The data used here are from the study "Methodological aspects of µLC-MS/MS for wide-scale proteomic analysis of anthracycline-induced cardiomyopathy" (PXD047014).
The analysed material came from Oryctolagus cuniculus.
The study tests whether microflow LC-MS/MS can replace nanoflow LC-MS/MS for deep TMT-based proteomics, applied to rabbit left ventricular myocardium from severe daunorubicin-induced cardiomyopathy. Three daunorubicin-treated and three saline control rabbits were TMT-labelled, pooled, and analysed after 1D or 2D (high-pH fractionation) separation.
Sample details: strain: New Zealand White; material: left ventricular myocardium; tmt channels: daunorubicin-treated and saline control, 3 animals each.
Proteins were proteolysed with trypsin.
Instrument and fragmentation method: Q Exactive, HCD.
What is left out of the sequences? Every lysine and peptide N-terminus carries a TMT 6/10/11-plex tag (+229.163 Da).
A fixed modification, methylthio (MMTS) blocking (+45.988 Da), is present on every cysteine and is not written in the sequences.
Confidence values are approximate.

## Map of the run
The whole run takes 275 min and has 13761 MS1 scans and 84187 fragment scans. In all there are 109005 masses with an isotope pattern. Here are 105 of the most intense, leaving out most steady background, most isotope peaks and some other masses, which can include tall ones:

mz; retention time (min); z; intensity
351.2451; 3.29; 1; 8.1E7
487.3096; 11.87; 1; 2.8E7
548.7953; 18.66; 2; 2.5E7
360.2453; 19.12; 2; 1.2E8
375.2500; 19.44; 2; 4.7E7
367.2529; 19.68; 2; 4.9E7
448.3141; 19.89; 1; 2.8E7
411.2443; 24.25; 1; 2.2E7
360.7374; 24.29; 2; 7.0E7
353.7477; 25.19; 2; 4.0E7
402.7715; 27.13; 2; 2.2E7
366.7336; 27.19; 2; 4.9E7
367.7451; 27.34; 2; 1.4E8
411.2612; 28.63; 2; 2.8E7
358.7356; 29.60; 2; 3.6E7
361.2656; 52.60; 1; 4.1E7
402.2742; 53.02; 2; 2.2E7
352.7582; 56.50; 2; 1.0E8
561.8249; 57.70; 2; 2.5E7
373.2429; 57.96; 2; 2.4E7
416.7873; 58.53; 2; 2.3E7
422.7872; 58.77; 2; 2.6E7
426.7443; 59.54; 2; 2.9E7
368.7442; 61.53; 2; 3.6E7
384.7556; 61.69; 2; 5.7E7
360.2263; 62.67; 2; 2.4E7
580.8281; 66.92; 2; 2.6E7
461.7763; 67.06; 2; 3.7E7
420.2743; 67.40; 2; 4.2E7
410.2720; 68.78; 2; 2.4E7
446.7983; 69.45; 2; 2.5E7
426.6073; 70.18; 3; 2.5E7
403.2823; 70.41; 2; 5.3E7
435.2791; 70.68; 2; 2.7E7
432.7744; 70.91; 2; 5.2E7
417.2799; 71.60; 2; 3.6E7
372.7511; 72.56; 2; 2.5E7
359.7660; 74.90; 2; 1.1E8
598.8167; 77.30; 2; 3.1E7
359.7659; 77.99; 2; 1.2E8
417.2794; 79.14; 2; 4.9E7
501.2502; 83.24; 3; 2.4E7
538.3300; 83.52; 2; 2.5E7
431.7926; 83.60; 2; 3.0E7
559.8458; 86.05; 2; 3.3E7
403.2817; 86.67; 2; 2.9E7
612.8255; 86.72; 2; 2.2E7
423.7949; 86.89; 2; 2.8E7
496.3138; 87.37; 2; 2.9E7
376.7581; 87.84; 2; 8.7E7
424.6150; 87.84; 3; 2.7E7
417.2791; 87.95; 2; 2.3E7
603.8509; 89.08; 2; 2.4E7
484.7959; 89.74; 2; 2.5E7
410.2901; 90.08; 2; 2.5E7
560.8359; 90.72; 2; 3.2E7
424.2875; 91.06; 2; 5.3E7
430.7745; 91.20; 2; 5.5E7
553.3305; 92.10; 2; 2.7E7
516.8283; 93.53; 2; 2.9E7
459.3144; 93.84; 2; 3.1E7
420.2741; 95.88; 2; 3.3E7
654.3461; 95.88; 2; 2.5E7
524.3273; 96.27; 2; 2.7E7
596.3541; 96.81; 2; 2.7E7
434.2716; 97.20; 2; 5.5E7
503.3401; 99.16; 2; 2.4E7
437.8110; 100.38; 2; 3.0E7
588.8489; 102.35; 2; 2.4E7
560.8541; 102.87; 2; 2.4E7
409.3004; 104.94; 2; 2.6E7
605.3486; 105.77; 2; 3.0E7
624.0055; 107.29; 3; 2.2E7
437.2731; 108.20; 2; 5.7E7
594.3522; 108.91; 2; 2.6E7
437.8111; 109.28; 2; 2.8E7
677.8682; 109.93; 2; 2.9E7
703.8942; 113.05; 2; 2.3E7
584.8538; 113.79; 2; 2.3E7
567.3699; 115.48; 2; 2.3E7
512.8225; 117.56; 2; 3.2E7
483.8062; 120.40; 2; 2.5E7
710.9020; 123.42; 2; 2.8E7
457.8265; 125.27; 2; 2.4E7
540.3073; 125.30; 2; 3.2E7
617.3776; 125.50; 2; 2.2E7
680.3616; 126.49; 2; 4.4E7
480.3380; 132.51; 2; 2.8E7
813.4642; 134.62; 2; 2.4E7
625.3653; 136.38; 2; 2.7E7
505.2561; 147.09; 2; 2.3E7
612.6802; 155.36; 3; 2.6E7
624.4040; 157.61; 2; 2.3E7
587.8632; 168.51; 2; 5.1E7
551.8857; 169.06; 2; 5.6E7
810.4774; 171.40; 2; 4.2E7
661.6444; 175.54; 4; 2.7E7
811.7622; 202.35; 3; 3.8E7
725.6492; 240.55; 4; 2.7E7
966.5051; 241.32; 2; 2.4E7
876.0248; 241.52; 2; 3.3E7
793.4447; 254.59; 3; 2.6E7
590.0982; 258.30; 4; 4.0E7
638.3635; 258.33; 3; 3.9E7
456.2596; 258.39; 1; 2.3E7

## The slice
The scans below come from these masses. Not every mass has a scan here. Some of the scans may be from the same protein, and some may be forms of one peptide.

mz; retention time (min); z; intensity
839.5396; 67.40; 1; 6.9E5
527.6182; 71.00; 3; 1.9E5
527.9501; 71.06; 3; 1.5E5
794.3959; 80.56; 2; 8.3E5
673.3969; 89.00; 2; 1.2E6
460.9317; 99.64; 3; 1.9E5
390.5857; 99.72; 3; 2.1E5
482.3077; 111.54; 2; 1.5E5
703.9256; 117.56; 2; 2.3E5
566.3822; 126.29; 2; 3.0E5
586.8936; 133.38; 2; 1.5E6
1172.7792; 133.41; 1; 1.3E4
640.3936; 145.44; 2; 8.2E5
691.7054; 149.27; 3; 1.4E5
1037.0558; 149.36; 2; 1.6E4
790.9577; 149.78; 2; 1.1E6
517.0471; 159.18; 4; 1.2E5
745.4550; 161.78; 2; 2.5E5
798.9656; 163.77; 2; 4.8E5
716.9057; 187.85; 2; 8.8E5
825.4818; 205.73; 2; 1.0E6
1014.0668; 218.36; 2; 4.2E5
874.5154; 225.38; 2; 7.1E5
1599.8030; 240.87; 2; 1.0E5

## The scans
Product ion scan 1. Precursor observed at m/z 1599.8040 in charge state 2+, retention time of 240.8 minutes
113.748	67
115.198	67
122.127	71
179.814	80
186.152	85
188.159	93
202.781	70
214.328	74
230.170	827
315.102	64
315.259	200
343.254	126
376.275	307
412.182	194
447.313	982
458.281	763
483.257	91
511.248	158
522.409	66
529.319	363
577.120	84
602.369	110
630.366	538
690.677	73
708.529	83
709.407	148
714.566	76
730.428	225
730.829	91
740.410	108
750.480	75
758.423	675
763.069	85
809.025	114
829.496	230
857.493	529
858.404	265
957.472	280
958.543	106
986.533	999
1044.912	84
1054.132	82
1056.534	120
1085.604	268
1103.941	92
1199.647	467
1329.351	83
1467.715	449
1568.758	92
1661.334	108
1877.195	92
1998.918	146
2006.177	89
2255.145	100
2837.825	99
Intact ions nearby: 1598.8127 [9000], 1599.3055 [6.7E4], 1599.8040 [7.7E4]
Hits: {"IDATQVEVNPFGETPEGQVVCFDAK picked at isotope +1": "very high, 99%"}
Peaks accounted for: 376.275 [y1], 447.313 [y2], 709.407 [y4], 858.404 [y5], 957.472 [y6], 1056.534 [y7], 1467.715 [y11], 1568.758 [y12], 343.254 [b1], 458.281 [b2], 529.319 [b3], 630.366 [b4], 758.423 [b5], 857.493 [b6], 986.533 [b7], 1085.604 [b8], 1199.647 [b9], 740.410 [b5-H2O], 315.259 [a1], 602.369 [a4], 730.428 [a5], 829.496 [a6], 958.543 [a7], 412.182 [internal PEGQ], 511.248 [internal PEGQV], 230.170 [tag ion]

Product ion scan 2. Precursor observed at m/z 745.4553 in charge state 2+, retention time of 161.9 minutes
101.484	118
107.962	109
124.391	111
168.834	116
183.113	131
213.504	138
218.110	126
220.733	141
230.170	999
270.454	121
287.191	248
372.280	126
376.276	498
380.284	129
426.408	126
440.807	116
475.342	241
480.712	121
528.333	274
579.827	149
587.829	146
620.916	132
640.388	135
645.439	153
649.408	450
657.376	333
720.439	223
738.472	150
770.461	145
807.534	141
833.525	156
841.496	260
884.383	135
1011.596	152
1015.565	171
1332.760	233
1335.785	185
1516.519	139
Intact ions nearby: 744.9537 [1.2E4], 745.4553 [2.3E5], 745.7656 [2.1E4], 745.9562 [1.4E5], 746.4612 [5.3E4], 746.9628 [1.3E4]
Hits: {"GIQEIASSVK": "very high, 99%"}
Peaks accounted for: 376.276 [y1], 475.342 [y2], 649.408 [y4], 720.439 [y5], 833.525 [y6], 287.191 [b1], 528.333 [b3], 657.376 [b4], 770.461 [b5], 841.496 [b6], 1015.565 [b8], 372.280 [a2], 230.170 [tag ion]

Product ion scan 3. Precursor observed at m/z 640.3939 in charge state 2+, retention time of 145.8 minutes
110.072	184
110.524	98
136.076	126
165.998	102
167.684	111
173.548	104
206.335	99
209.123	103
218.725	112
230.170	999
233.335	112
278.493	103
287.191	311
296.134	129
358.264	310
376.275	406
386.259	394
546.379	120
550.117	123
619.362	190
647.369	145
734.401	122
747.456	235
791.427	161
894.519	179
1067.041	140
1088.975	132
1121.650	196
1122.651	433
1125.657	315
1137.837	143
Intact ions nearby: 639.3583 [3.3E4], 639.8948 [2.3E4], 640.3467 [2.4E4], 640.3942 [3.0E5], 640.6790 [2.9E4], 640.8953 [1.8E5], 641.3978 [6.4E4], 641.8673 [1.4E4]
Hits: {"GVFNSGLK": "very high, 99%"}
Peaks accounted for: 376.275 [y1], 546.379 [y3], 747.456 [y5], 894.519 [y6], 287.191 [b1], 386.259 [b2], 647.369 [b4], 734.401 [b5], 791.427 [b6], 358.264 [a2], 230.170 [tag ion]

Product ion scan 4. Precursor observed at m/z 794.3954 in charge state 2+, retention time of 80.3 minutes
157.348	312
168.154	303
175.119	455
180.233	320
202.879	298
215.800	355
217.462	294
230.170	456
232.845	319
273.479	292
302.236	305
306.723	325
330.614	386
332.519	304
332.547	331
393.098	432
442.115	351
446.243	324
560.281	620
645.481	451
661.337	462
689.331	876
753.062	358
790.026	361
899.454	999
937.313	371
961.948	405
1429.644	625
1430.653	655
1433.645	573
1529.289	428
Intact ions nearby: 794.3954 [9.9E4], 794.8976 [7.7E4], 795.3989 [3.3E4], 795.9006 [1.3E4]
Hits: {"SENEPIENEAAR": "high, 90%"}
Peaks accounted for: 175.119 [y1], 446.243 [b2], 560.281 [b3], 689.331 [b4], 899.454 [b6], 661.337 [a4], 230.170 [tag ion]

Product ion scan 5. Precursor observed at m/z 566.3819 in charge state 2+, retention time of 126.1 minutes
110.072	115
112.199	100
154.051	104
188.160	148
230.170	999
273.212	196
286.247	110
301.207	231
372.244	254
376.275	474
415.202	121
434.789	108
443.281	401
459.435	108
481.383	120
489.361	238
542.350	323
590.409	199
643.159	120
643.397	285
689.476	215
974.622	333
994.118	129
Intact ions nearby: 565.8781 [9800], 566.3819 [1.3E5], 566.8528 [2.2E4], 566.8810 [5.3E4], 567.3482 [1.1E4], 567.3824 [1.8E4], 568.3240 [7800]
Hits: {"AAAVTLK": "high, 85%", "AAAVTIK": "very low, 15%"}
Peaks accounted for under the best match: 376.275 [y1], 489.361 [y2], 590.409 [y3], 689.476 [y4], 301.207 [b1], 372.244 [b2], 443.281 [b3], 542.350 [b4], 643.397 [b5], 273.212 [a1], 230.170 [tag ion]

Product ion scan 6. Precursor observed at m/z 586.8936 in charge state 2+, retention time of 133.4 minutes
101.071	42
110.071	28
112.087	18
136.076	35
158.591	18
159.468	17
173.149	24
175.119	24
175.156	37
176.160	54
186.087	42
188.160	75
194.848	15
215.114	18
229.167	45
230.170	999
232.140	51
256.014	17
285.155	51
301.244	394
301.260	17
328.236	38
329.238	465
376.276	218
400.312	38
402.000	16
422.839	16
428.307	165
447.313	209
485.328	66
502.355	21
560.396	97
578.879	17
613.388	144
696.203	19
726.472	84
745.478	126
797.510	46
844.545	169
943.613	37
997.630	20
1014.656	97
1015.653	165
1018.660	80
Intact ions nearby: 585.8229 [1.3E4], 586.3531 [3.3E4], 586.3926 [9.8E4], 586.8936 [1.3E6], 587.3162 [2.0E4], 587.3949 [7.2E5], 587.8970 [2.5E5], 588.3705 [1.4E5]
Hits: {"VVGQLAK": "high, 90%", "VVGQIAK": "very low, 5%"}
Peaks accounted for under the best match: 376.276 [y1], 447.313 [y2], 560.396 [y3], 745.478 [y5], 844.545 [y6], 329.238 [b1], 428.307 [b2], 485.328 [b3], 613.388 [b4], 726.472 [b5], 797.510 [b6], 301.244 [a1], 400.312 [a2], 186.087 [internal GQ], 285.155 [internal VGQ], 101.071 [Imm-Q], 230.170 [tag ion]

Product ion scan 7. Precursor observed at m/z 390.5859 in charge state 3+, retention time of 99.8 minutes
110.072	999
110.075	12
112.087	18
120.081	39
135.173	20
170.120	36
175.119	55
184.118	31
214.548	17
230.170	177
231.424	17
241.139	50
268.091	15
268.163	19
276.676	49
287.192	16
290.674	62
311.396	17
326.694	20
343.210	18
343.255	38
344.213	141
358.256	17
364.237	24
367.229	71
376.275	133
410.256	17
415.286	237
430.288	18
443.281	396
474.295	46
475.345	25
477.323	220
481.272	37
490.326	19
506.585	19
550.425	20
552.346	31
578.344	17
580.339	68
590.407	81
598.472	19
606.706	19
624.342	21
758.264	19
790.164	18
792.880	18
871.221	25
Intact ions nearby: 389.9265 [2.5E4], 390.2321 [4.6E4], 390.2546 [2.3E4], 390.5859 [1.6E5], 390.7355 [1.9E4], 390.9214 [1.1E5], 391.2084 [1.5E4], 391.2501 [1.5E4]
Hits: {"GGVHLTK": "high, 90%"}
Peaks accounted for: 376.275 [y1], 477.323 [y2], 590.407 [y3], 364.237 [y4^2+], 287.192 [b1], 344.213 [b2], 443.281 [b3], 580.339 [b4], 290.674 [b4^2+], 415.286 [a3], 552.346 [a4], 110.072 [Imm-H], 230.170 [tag ion]

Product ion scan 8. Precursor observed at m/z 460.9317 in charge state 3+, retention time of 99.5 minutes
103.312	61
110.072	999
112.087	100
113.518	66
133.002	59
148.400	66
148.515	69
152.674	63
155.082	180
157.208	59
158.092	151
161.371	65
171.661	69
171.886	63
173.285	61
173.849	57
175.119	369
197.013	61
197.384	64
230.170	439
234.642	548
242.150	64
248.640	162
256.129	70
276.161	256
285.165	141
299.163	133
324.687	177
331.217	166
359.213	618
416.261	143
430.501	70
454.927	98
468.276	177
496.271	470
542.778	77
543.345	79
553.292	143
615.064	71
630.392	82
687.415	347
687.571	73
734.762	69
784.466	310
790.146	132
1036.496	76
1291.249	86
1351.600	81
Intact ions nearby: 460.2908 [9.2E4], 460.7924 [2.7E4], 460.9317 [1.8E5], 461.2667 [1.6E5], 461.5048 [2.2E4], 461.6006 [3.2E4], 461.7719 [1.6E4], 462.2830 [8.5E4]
Hits: {"EHTPGTLQLR": "high, 90%"}
Peaks accounted for: 175.119 [y1], 416.261 [y3], 630.392 [y5], 687.415 [y6], 784.466 [y7], 359.213 [b1], 496.271 [b2], 248.640 [b2^2+], 299.163 [b3^2+], 158.092 [y1-NH3], 331.217 [a1], 468.276 [a2], 454.927 [p-H2O^3+], 155.082 [internal PG], 242.150 [internal LQ], 256.129 [internal TPG], 110.072 [Imm-H], 112.087 [Imm-R-NH3], 230.170 [tag ion]

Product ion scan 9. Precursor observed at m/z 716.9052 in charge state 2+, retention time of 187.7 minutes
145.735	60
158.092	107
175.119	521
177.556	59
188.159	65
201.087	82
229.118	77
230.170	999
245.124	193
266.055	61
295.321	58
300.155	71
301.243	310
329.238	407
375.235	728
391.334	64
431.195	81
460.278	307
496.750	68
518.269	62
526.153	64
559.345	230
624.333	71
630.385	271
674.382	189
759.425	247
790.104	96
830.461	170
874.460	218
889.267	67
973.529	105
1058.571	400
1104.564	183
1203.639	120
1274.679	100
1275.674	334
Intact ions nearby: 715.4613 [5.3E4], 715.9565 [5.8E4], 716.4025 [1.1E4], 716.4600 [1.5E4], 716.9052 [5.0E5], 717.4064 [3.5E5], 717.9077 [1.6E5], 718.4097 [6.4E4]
Hits: {"VMVAEALDISR": "very high, 99%"}
Peaks accounted for: 175.119 [y1], 375.235 [y3], 674.382 [y6], 874.460 [y8], 973.529 [y9], 1104.564 [y10], 329.238 [b1], 460.278 [b2], 559.345 [b3], 630.385 [b4], 759.425 [b5], 830.461 [b6], 1058.571 [b8], 158.092 [y1-NH3], 245.124 [y2-NH3], 301.243 [a1], 201.087 [internal AE], 229.118 [internal LD], 300.155 [internal VAE], 431.195 [internal MVAE], 230.170 [tag ion]

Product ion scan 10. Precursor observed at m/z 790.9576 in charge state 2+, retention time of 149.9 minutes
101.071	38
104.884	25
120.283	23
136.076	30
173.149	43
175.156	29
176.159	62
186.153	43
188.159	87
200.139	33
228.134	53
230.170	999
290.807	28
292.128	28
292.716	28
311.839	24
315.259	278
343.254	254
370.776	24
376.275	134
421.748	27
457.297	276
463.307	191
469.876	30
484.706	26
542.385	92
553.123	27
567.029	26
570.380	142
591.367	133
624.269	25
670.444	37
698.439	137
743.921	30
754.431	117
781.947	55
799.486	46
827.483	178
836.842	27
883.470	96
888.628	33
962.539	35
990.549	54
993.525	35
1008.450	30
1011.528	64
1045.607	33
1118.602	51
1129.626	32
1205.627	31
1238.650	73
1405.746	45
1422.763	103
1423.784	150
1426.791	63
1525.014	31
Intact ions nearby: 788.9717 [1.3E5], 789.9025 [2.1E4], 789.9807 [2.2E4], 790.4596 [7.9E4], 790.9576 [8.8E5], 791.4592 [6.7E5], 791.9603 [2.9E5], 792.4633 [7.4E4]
Hits: {"LNLQEYQSK": "very high, 99%"}
Peaks accounted for: 376.275 [y1], 463.307 [y2], 591.367 [y3], 754.431 [y4], 883.470 [y5], 1011.528 [y6], 1238.650 [y8], 343.254 [b1], 457.297 [b2], 570.380 [b3], 698.439 [b4], 827.483 [b5], 990.549 [b6], 1118.602 [b7], 1205.627 [b8], 993.525 [y6-H2O], 315.259 [a1], 542.385 [a3], 670.444 [a4], 799.486 [a5], 781.947 [p-H2O^2+], 200.139 [internal NL-CO], 228.134 [internal NL], 292.128 [internal YQ], 101.071 [Imm-Q], 136.076 [Imm-Y], 230.170 [tag ion]

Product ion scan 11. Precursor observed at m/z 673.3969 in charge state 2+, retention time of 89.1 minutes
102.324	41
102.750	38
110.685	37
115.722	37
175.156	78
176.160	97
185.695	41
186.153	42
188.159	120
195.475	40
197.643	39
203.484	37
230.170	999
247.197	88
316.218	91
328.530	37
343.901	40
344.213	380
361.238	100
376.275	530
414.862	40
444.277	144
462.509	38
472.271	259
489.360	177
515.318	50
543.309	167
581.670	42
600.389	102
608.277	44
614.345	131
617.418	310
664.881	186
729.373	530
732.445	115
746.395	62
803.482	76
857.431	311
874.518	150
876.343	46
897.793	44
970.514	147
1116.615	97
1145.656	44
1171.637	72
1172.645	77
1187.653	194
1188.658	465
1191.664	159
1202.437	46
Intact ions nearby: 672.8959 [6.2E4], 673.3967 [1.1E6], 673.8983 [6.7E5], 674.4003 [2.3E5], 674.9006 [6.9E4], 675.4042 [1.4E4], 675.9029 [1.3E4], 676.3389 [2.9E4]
Hits: {"NQAADQIK": "very high, 99%"}
Peaks accounted for: 376.275 [y1], 489.360 [y2], 617.418 [y3], 732.445 [y4], 803.482 [y5], 874.518 [y6], 344.213 [b1], 472.271 [b2], 543.309 [b3], 614.345 [b4], 729.373 [b5], 857.431 [b6], 970.514 [b7], 600.389 [y3-NH3], 316.218 [a1], 444.277 [a2], 515.318 [a3], 664.881 [p-NH3^2+], 230.170 [tag ion]

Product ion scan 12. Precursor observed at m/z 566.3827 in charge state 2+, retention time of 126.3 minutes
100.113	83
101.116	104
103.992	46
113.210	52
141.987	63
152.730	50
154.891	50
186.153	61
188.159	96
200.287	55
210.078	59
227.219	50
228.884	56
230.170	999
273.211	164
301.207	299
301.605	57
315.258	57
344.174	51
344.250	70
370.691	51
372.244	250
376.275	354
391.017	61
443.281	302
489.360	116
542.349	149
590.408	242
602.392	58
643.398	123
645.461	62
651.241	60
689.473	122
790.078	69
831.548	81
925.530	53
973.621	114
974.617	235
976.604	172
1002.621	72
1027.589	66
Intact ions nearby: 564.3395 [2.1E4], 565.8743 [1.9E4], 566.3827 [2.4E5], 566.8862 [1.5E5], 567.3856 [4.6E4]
Same precursor as scan 5 and at about the same time. Recurring here: that scan's b2, b3, b4, b5, y1, y2, y3 and y4.
Hits: {"AAAVTLK": "high, 85%", "AAAVTIK": "very low, 15%"}
Peaks accounted for under the best match: 376.275 [y1], 489.360 [y2], 590.408 [y3], 689.473 [y4], 831.548 [y6], 301.207 [b1], 372.244 [b2], 443.281 [b3], 542.349 [b4], 643.398 [b5], 273.211 [a1], 344.250 [a2], 230.170 [tag ion]

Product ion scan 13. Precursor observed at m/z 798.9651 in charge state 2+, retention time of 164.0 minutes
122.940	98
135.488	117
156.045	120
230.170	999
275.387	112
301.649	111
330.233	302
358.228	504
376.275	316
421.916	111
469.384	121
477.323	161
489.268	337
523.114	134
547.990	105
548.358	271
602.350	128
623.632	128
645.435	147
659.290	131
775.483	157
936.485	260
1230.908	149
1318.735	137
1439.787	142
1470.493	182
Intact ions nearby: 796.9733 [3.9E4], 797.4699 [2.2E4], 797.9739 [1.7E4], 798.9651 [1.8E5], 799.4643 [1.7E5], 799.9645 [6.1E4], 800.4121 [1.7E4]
Hits: {"QMIGYNLATK": "very high, 99%"}
Peaks accounted for: 376.275 [y1], 477.323 [y2], 548.358 [y3], 775.483 [y5], 358.228 [b1], 489.268 [b2], 602.350 [b3], 936.485 [b6], 330.233 [a1], 230.170 [tag ion]

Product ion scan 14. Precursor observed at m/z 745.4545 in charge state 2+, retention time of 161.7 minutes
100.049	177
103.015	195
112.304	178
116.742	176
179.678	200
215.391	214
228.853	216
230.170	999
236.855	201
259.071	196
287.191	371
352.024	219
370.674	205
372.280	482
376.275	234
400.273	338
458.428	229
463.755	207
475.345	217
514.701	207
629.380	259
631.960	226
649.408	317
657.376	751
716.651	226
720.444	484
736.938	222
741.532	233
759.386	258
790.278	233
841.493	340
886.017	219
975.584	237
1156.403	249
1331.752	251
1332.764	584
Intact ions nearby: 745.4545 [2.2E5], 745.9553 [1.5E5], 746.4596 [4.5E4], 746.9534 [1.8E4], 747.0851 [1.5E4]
The same precursor as scan 2 and at about the same time. The peaks in common include scan 2's b1, b4, b6, y1, y2, y4 and y5.
Hits: {"GIQEIASSVK": "very high, 99%"}
Peaks accounted for: 376.275 [y1], 475.345 [y2], 649.408 [y4], 720.444 [y5], 287.191 [b1], 400.273 [b2], 657.376 [b4], 841.493 [b6], 372.280 [a2], 629.380 [a4], 736.938 [p-NH3^2+], 230.170 [tag ion]

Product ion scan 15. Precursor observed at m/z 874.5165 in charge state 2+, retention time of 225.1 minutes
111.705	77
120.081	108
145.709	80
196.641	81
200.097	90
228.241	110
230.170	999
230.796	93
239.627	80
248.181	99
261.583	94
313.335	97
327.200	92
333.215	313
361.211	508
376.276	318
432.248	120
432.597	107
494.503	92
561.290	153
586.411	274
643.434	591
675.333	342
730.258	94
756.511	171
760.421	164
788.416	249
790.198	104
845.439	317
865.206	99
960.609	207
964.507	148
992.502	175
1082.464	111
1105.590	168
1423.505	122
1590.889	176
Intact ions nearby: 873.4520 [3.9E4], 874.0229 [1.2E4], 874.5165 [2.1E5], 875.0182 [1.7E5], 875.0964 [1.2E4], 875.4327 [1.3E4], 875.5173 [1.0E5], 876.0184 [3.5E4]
Hits: {"MAENLGFLGPLK": "very high, 99%"}
Peaks accounted for: 376.276 [y1], 586.411 [y3], 643.434 [y4], 756.511 [y5], 960.609 [y7], 361.211 [b1], 432.248 [b2], 561.290 [b3], 675.333 [b4], 788.416 [b5], 845.439 [b6], 992.502 [b7], 1105.590 [b8], 333.215 [a1], 760.421 [a5], 964.507 [a7], 120.081 [Imm-F], 230.170 [tag ion]

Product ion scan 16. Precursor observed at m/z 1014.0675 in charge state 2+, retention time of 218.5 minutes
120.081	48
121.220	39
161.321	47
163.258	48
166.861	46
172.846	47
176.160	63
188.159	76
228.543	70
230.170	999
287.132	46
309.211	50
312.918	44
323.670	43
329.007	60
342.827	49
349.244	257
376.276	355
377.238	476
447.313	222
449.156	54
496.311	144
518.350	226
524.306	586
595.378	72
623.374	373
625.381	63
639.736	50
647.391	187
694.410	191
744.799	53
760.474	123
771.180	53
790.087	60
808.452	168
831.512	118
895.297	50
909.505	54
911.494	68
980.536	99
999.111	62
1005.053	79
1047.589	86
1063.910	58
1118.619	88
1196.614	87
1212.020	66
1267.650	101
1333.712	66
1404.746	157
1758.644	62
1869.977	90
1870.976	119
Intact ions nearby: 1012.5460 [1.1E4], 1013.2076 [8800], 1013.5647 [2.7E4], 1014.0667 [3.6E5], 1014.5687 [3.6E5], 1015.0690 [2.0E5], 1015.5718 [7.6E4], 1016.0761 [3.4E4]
Hits: {"FFVANTASEALEAAK": "very high, 99%"}
Peaks accounted for: 376.276 [y1], 447.313 [y2], 518.350 [y3], 647.391 [y4], 760.474 [y5], 831.512 [y6], 1047.589 [y8], 1118.619 [y9], 1333.712 [y11], 1404.746 [y12], 377.238 [b1], 524.306 [b2], 623.374 [b3], 694.410 [b4], 808.452 [b5], 909.505 [b6], 980.536 [b7], 1196.614 [b9], 1267.650 [b10], 349.244 [a1], 496.311 [a2], 595.378 [a3], 1005.053 [p-H2O^2+], 287.132 [internal ANT], 120.081 [Imm-F], 230.170 [tag ion]

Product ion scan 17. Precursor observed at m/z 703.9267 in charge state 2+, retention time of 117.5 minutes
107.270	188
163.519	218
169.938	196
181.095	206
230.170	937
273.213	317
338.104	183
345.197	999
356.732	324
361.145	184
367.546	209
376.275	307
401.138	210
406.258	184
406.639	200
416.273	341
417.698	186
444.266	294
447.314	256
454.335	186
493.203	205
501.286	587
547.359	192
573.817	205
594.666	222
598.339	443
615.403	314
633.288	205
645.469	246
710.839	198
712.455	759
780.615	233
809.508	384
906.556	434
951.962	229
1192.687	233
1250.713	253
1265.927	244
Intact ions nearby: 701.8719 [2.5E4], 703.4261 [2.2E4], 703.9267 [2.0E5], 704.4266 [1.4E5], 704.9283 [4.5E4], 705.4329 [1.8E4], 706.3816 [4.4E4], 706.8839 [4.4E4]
Hits: {"DVGPPPPAAK": "very high, 99%"}
Peaks accounted for: 376.275 [y1], 447.314 [y2], 615.403 [y4], 712.455 [y5], 356.732 [y5^2+], 809.508 [y6], 906.556 [y7], 345.197 [b1], 444.266 [b2], 501.286 [b3], 598.339 [b4], 416.273 [a2], 230.170 [tag ion]

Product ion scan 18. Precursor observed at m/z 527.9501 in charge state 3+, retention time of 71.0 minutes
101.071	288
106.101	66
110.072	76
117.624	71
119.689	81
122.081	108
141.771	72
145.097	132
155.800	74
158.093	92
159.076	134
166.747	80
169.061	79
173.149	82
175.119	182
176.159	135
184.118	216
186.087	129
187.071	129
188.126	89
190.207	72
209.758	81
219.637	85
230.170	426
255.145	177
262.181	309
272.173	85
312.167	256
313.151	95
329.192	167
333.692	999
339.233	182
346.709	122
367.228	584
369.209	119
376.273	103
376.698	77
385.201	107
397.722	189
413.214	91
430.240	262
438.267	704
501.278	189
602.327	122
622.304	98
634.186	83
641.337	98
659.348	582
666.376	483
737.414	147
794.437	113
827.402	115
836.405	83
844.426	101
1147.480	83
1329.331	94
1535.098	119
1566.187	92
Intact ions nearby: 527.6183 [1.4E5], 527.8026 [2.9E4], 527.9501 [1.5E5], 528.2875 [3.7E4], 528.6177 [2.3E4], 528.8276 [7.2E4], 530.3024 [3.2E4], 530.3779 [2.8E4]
Hits: {"HALDAGQGTATGPR picked at isotope +1": "very high, 99%"}
Peaks accounted for: 175.119 [y1], 272.173 [y2], 329.192 [y3], 430.240 [y4], 501.278 [y5], 602.327 [y6], 659.348 [y7], 844.426 [y9], 367.228 [b1], 184.118 [b1^2+], 438.267 [b2], 219.637 [b2^2+], 666.376 [b4], 333.692 [b4^2+], 737.414 [b5], 369.209 [b5^2+], 794.437 [b6], 397.722 [b6^2+], 158.093 [y1-NH3], 255.145 [y2-NH3], 312.167 [y3-NH3], 413.214 [y4-NH3], 641.337 [y7-H2O], 385.201 [y8-H2O^2+], 827.402 [y9-NH3], 339.233 [a1], 159.076 [internal GT], 186.087 [internal GQ], 187.071 [internal DA], 101.071 [Imm-Q], 110.072 [Imm-H], 230.170 [tag ion]

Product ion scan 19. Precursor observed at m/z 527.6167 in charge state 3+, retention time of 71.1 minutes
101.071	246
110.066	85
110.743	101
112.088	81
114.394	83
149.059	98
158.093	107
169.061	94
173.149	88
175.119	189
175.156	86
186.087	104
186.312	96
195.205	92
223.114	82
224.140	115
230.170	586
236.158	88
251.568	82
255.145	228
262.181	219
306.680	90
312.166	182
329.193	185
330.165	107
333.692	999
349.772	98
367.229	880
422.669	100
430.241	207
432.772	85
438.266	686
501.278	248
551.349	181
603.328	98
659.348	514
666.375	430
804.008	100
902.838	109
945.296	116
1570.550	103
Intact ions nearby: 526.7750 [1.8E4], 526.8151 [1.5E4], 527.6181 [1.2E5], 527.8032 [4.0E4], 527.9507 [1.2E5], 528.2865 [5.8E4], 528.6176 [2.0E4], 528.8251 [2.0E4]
Hits: {"HALDAGQGTATGPR": "very high, 99%"}
Peaks accounted for: 175.119 [y1], 329.193 [y3], 430.241 [y4], 501.278 [y5], 659.348 [y7], 367.229 [b1], 438.266 [b2], 551.349 [b3], 666.375 [b4], 333.692 [b4^2+], 158.093 [y1-NH3], 255.145 [y2-NH3], 312.166 [y3-NH3], 186.087 [internal GQ], 101.071 [Imm-Q], 112.088 [Imm-R-NH3], 230.170 [tag ion]

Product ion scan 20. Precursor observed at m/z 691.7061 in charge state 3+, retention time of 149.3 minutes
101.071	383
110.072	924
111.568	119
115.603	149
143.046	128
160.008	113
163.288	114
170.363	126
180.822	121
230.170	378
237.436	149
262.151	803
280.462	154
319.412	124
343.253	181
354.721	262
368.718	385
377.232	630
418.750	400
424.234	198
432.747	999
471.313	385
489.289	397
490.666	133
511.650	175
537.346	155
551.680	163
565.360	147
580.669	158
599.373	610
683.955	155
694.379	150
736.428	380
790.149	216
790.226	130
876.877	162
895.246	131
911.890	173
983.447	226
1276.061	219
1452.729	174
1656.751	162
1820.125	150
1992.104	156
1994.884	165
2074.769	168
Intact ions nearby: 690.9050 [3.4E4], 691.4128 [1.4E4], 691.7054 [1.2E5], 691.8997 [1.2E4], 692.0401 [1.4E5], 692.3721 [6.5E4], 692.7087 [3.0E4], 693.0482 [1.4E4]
Hits: {"LQQHQLITVTMSSDSR": "very high, 99%"}
Peaks accounted for: 262.151 [y2], 983.447 [y9], 343.253 [b1], 471.313 [b2], 599.373 [b3], 736.428 [b4], 368.718 [b4^2+], 432.747 [b5^2+], 489.289 [b6^2+], 424.234 [b5-NH3^2+], 101.071 [Imm-Q], 110.072 [Imm-H], 230.170 [tag ion]

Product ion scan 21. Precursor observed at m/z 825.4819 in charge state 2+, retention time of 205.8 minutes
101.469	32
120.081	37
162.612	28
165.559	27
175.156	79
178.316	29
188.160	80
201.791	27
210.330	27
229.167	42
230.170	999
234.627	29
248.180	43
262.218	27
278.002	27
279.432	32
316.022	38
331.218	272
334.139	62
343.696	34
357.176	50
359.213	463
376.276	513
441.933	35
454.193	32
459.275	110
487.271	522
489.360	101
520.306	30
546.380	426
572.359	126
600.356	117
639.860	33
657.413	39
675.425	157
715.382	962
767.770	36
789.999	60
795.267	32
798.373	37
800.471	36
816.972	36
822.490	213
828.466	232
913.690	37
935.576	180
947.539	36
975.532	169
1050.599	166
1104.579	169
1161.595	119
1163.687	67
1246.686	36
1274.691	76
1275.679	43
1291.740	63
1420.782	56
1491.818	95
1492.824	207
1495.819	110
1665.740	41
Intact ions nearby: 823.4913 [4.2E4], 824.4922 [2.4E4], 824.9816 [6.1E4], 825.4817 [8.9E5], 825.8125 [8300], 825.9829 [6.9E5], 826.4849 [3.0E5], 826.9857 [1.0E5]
Hits: {"EQIDIFEGIK": "very high, 99%"}
Peaks accounted for: 376.276 [y1], 489.360 [y2], 546.380 [y3], 675.425 [y4], 822.490 [y5], 935.576 [y6], 1050.599 [y7], 1163.687 [y8], 1291.740 [y9], 359.213 [b1], 487.271 [b2], 600.356 [b3], 715.382 [b4], 828.466 [b5], 975.532 [b6], 1104.579 [b7], 1161.595 [b8], 1274.691 [b9], 657.413 [y4-H2O], 331.218 [a1], 459.275 [a2], 572.359 [a3], 800.471 [a5], 947.539 [a6], 1246.686 [a9], 816.972 [p-NH3^2+], 334.139 [internal FEG], 357.176 [internal QID], 120.081 [Imm-F], 230.170 [tag ion]

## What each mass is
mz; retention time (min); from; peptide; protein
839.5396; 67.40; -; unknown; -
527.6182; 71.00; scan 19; HALDAGQGTATGPR; PDHX
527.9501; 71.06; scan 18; HALDAGQGTATGPR picked at isotope +1; PDHX
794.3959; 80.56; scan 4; SENEPIENEAAR; SUCLG2
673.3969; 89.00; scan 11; NQAADQIK; SUCLG2
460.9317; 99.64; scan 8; EHTPGTLQLR; PDHX
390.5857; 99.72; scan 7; GGVHLTK; SUCLG2
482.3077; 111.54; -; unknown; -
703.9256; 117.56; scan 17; DVGPPPPAAK; PDHX
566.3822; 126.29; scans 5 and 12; AAAVTLK; PDHX
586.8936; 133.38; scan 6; VVGQLAK; SUCLG2
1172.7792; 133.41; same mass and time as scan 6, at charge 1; VVGQLAK; SUCLG2
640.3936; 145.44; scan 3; GVFNSGLK; SUCLG2
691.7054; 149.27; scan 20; LQQHQLITVTMSSDSR; PDHX
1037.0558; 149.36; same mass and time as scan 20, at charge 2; LQQHQLITVTMSSDSR; PDHX
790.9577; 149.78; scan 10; LNLQEYQSK; SUCLG2
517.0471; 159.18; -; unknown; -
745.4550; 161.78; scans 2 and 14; GIQEIASSVK; PDHX
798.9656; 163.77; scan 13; QMIGYNLATK; SUCLG2
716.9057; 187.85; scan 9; VMVAEALDISR; SUCLG2
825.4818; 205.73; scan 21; EQIDIFEGIK; SUCLG2
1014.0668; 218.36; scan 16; FFVANTASEALEAAK; SUCLG2
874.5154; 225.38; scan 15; MAENLGFLGPLK; SUCLG2
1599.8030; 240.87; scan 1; IDATQVEVNPFGETPEGQVVCFDAK picked at isotope +1; SUCLG2

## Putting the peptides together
- Scans 1, 3, 4, 6, 7, 9, 10, 11, 13, 15, 16 and 21: 12 peptides of Succinate--CoA ligase [GDP-forming] subunit beta, mitochondrial (SUCLG2, A0A5F9D3E7). These scans cover residues 38-46, 59-73, 94-108, 123-139, 151-161, 202-211, 218-237, 246-270 and 291-302 of its 443 residues.
- Scans 2, 5, 8, 12, 14, 17, 18, 19 and 20: 6 peptides of Dihydrolipoamide acetyltransferase component of pyruvate dehydrogenase complex (PDHX, G1SU97). These scans cover residues 142-151, 170-179, 191-204, 331-337, 381-390 and 457-472 of its 497 residues.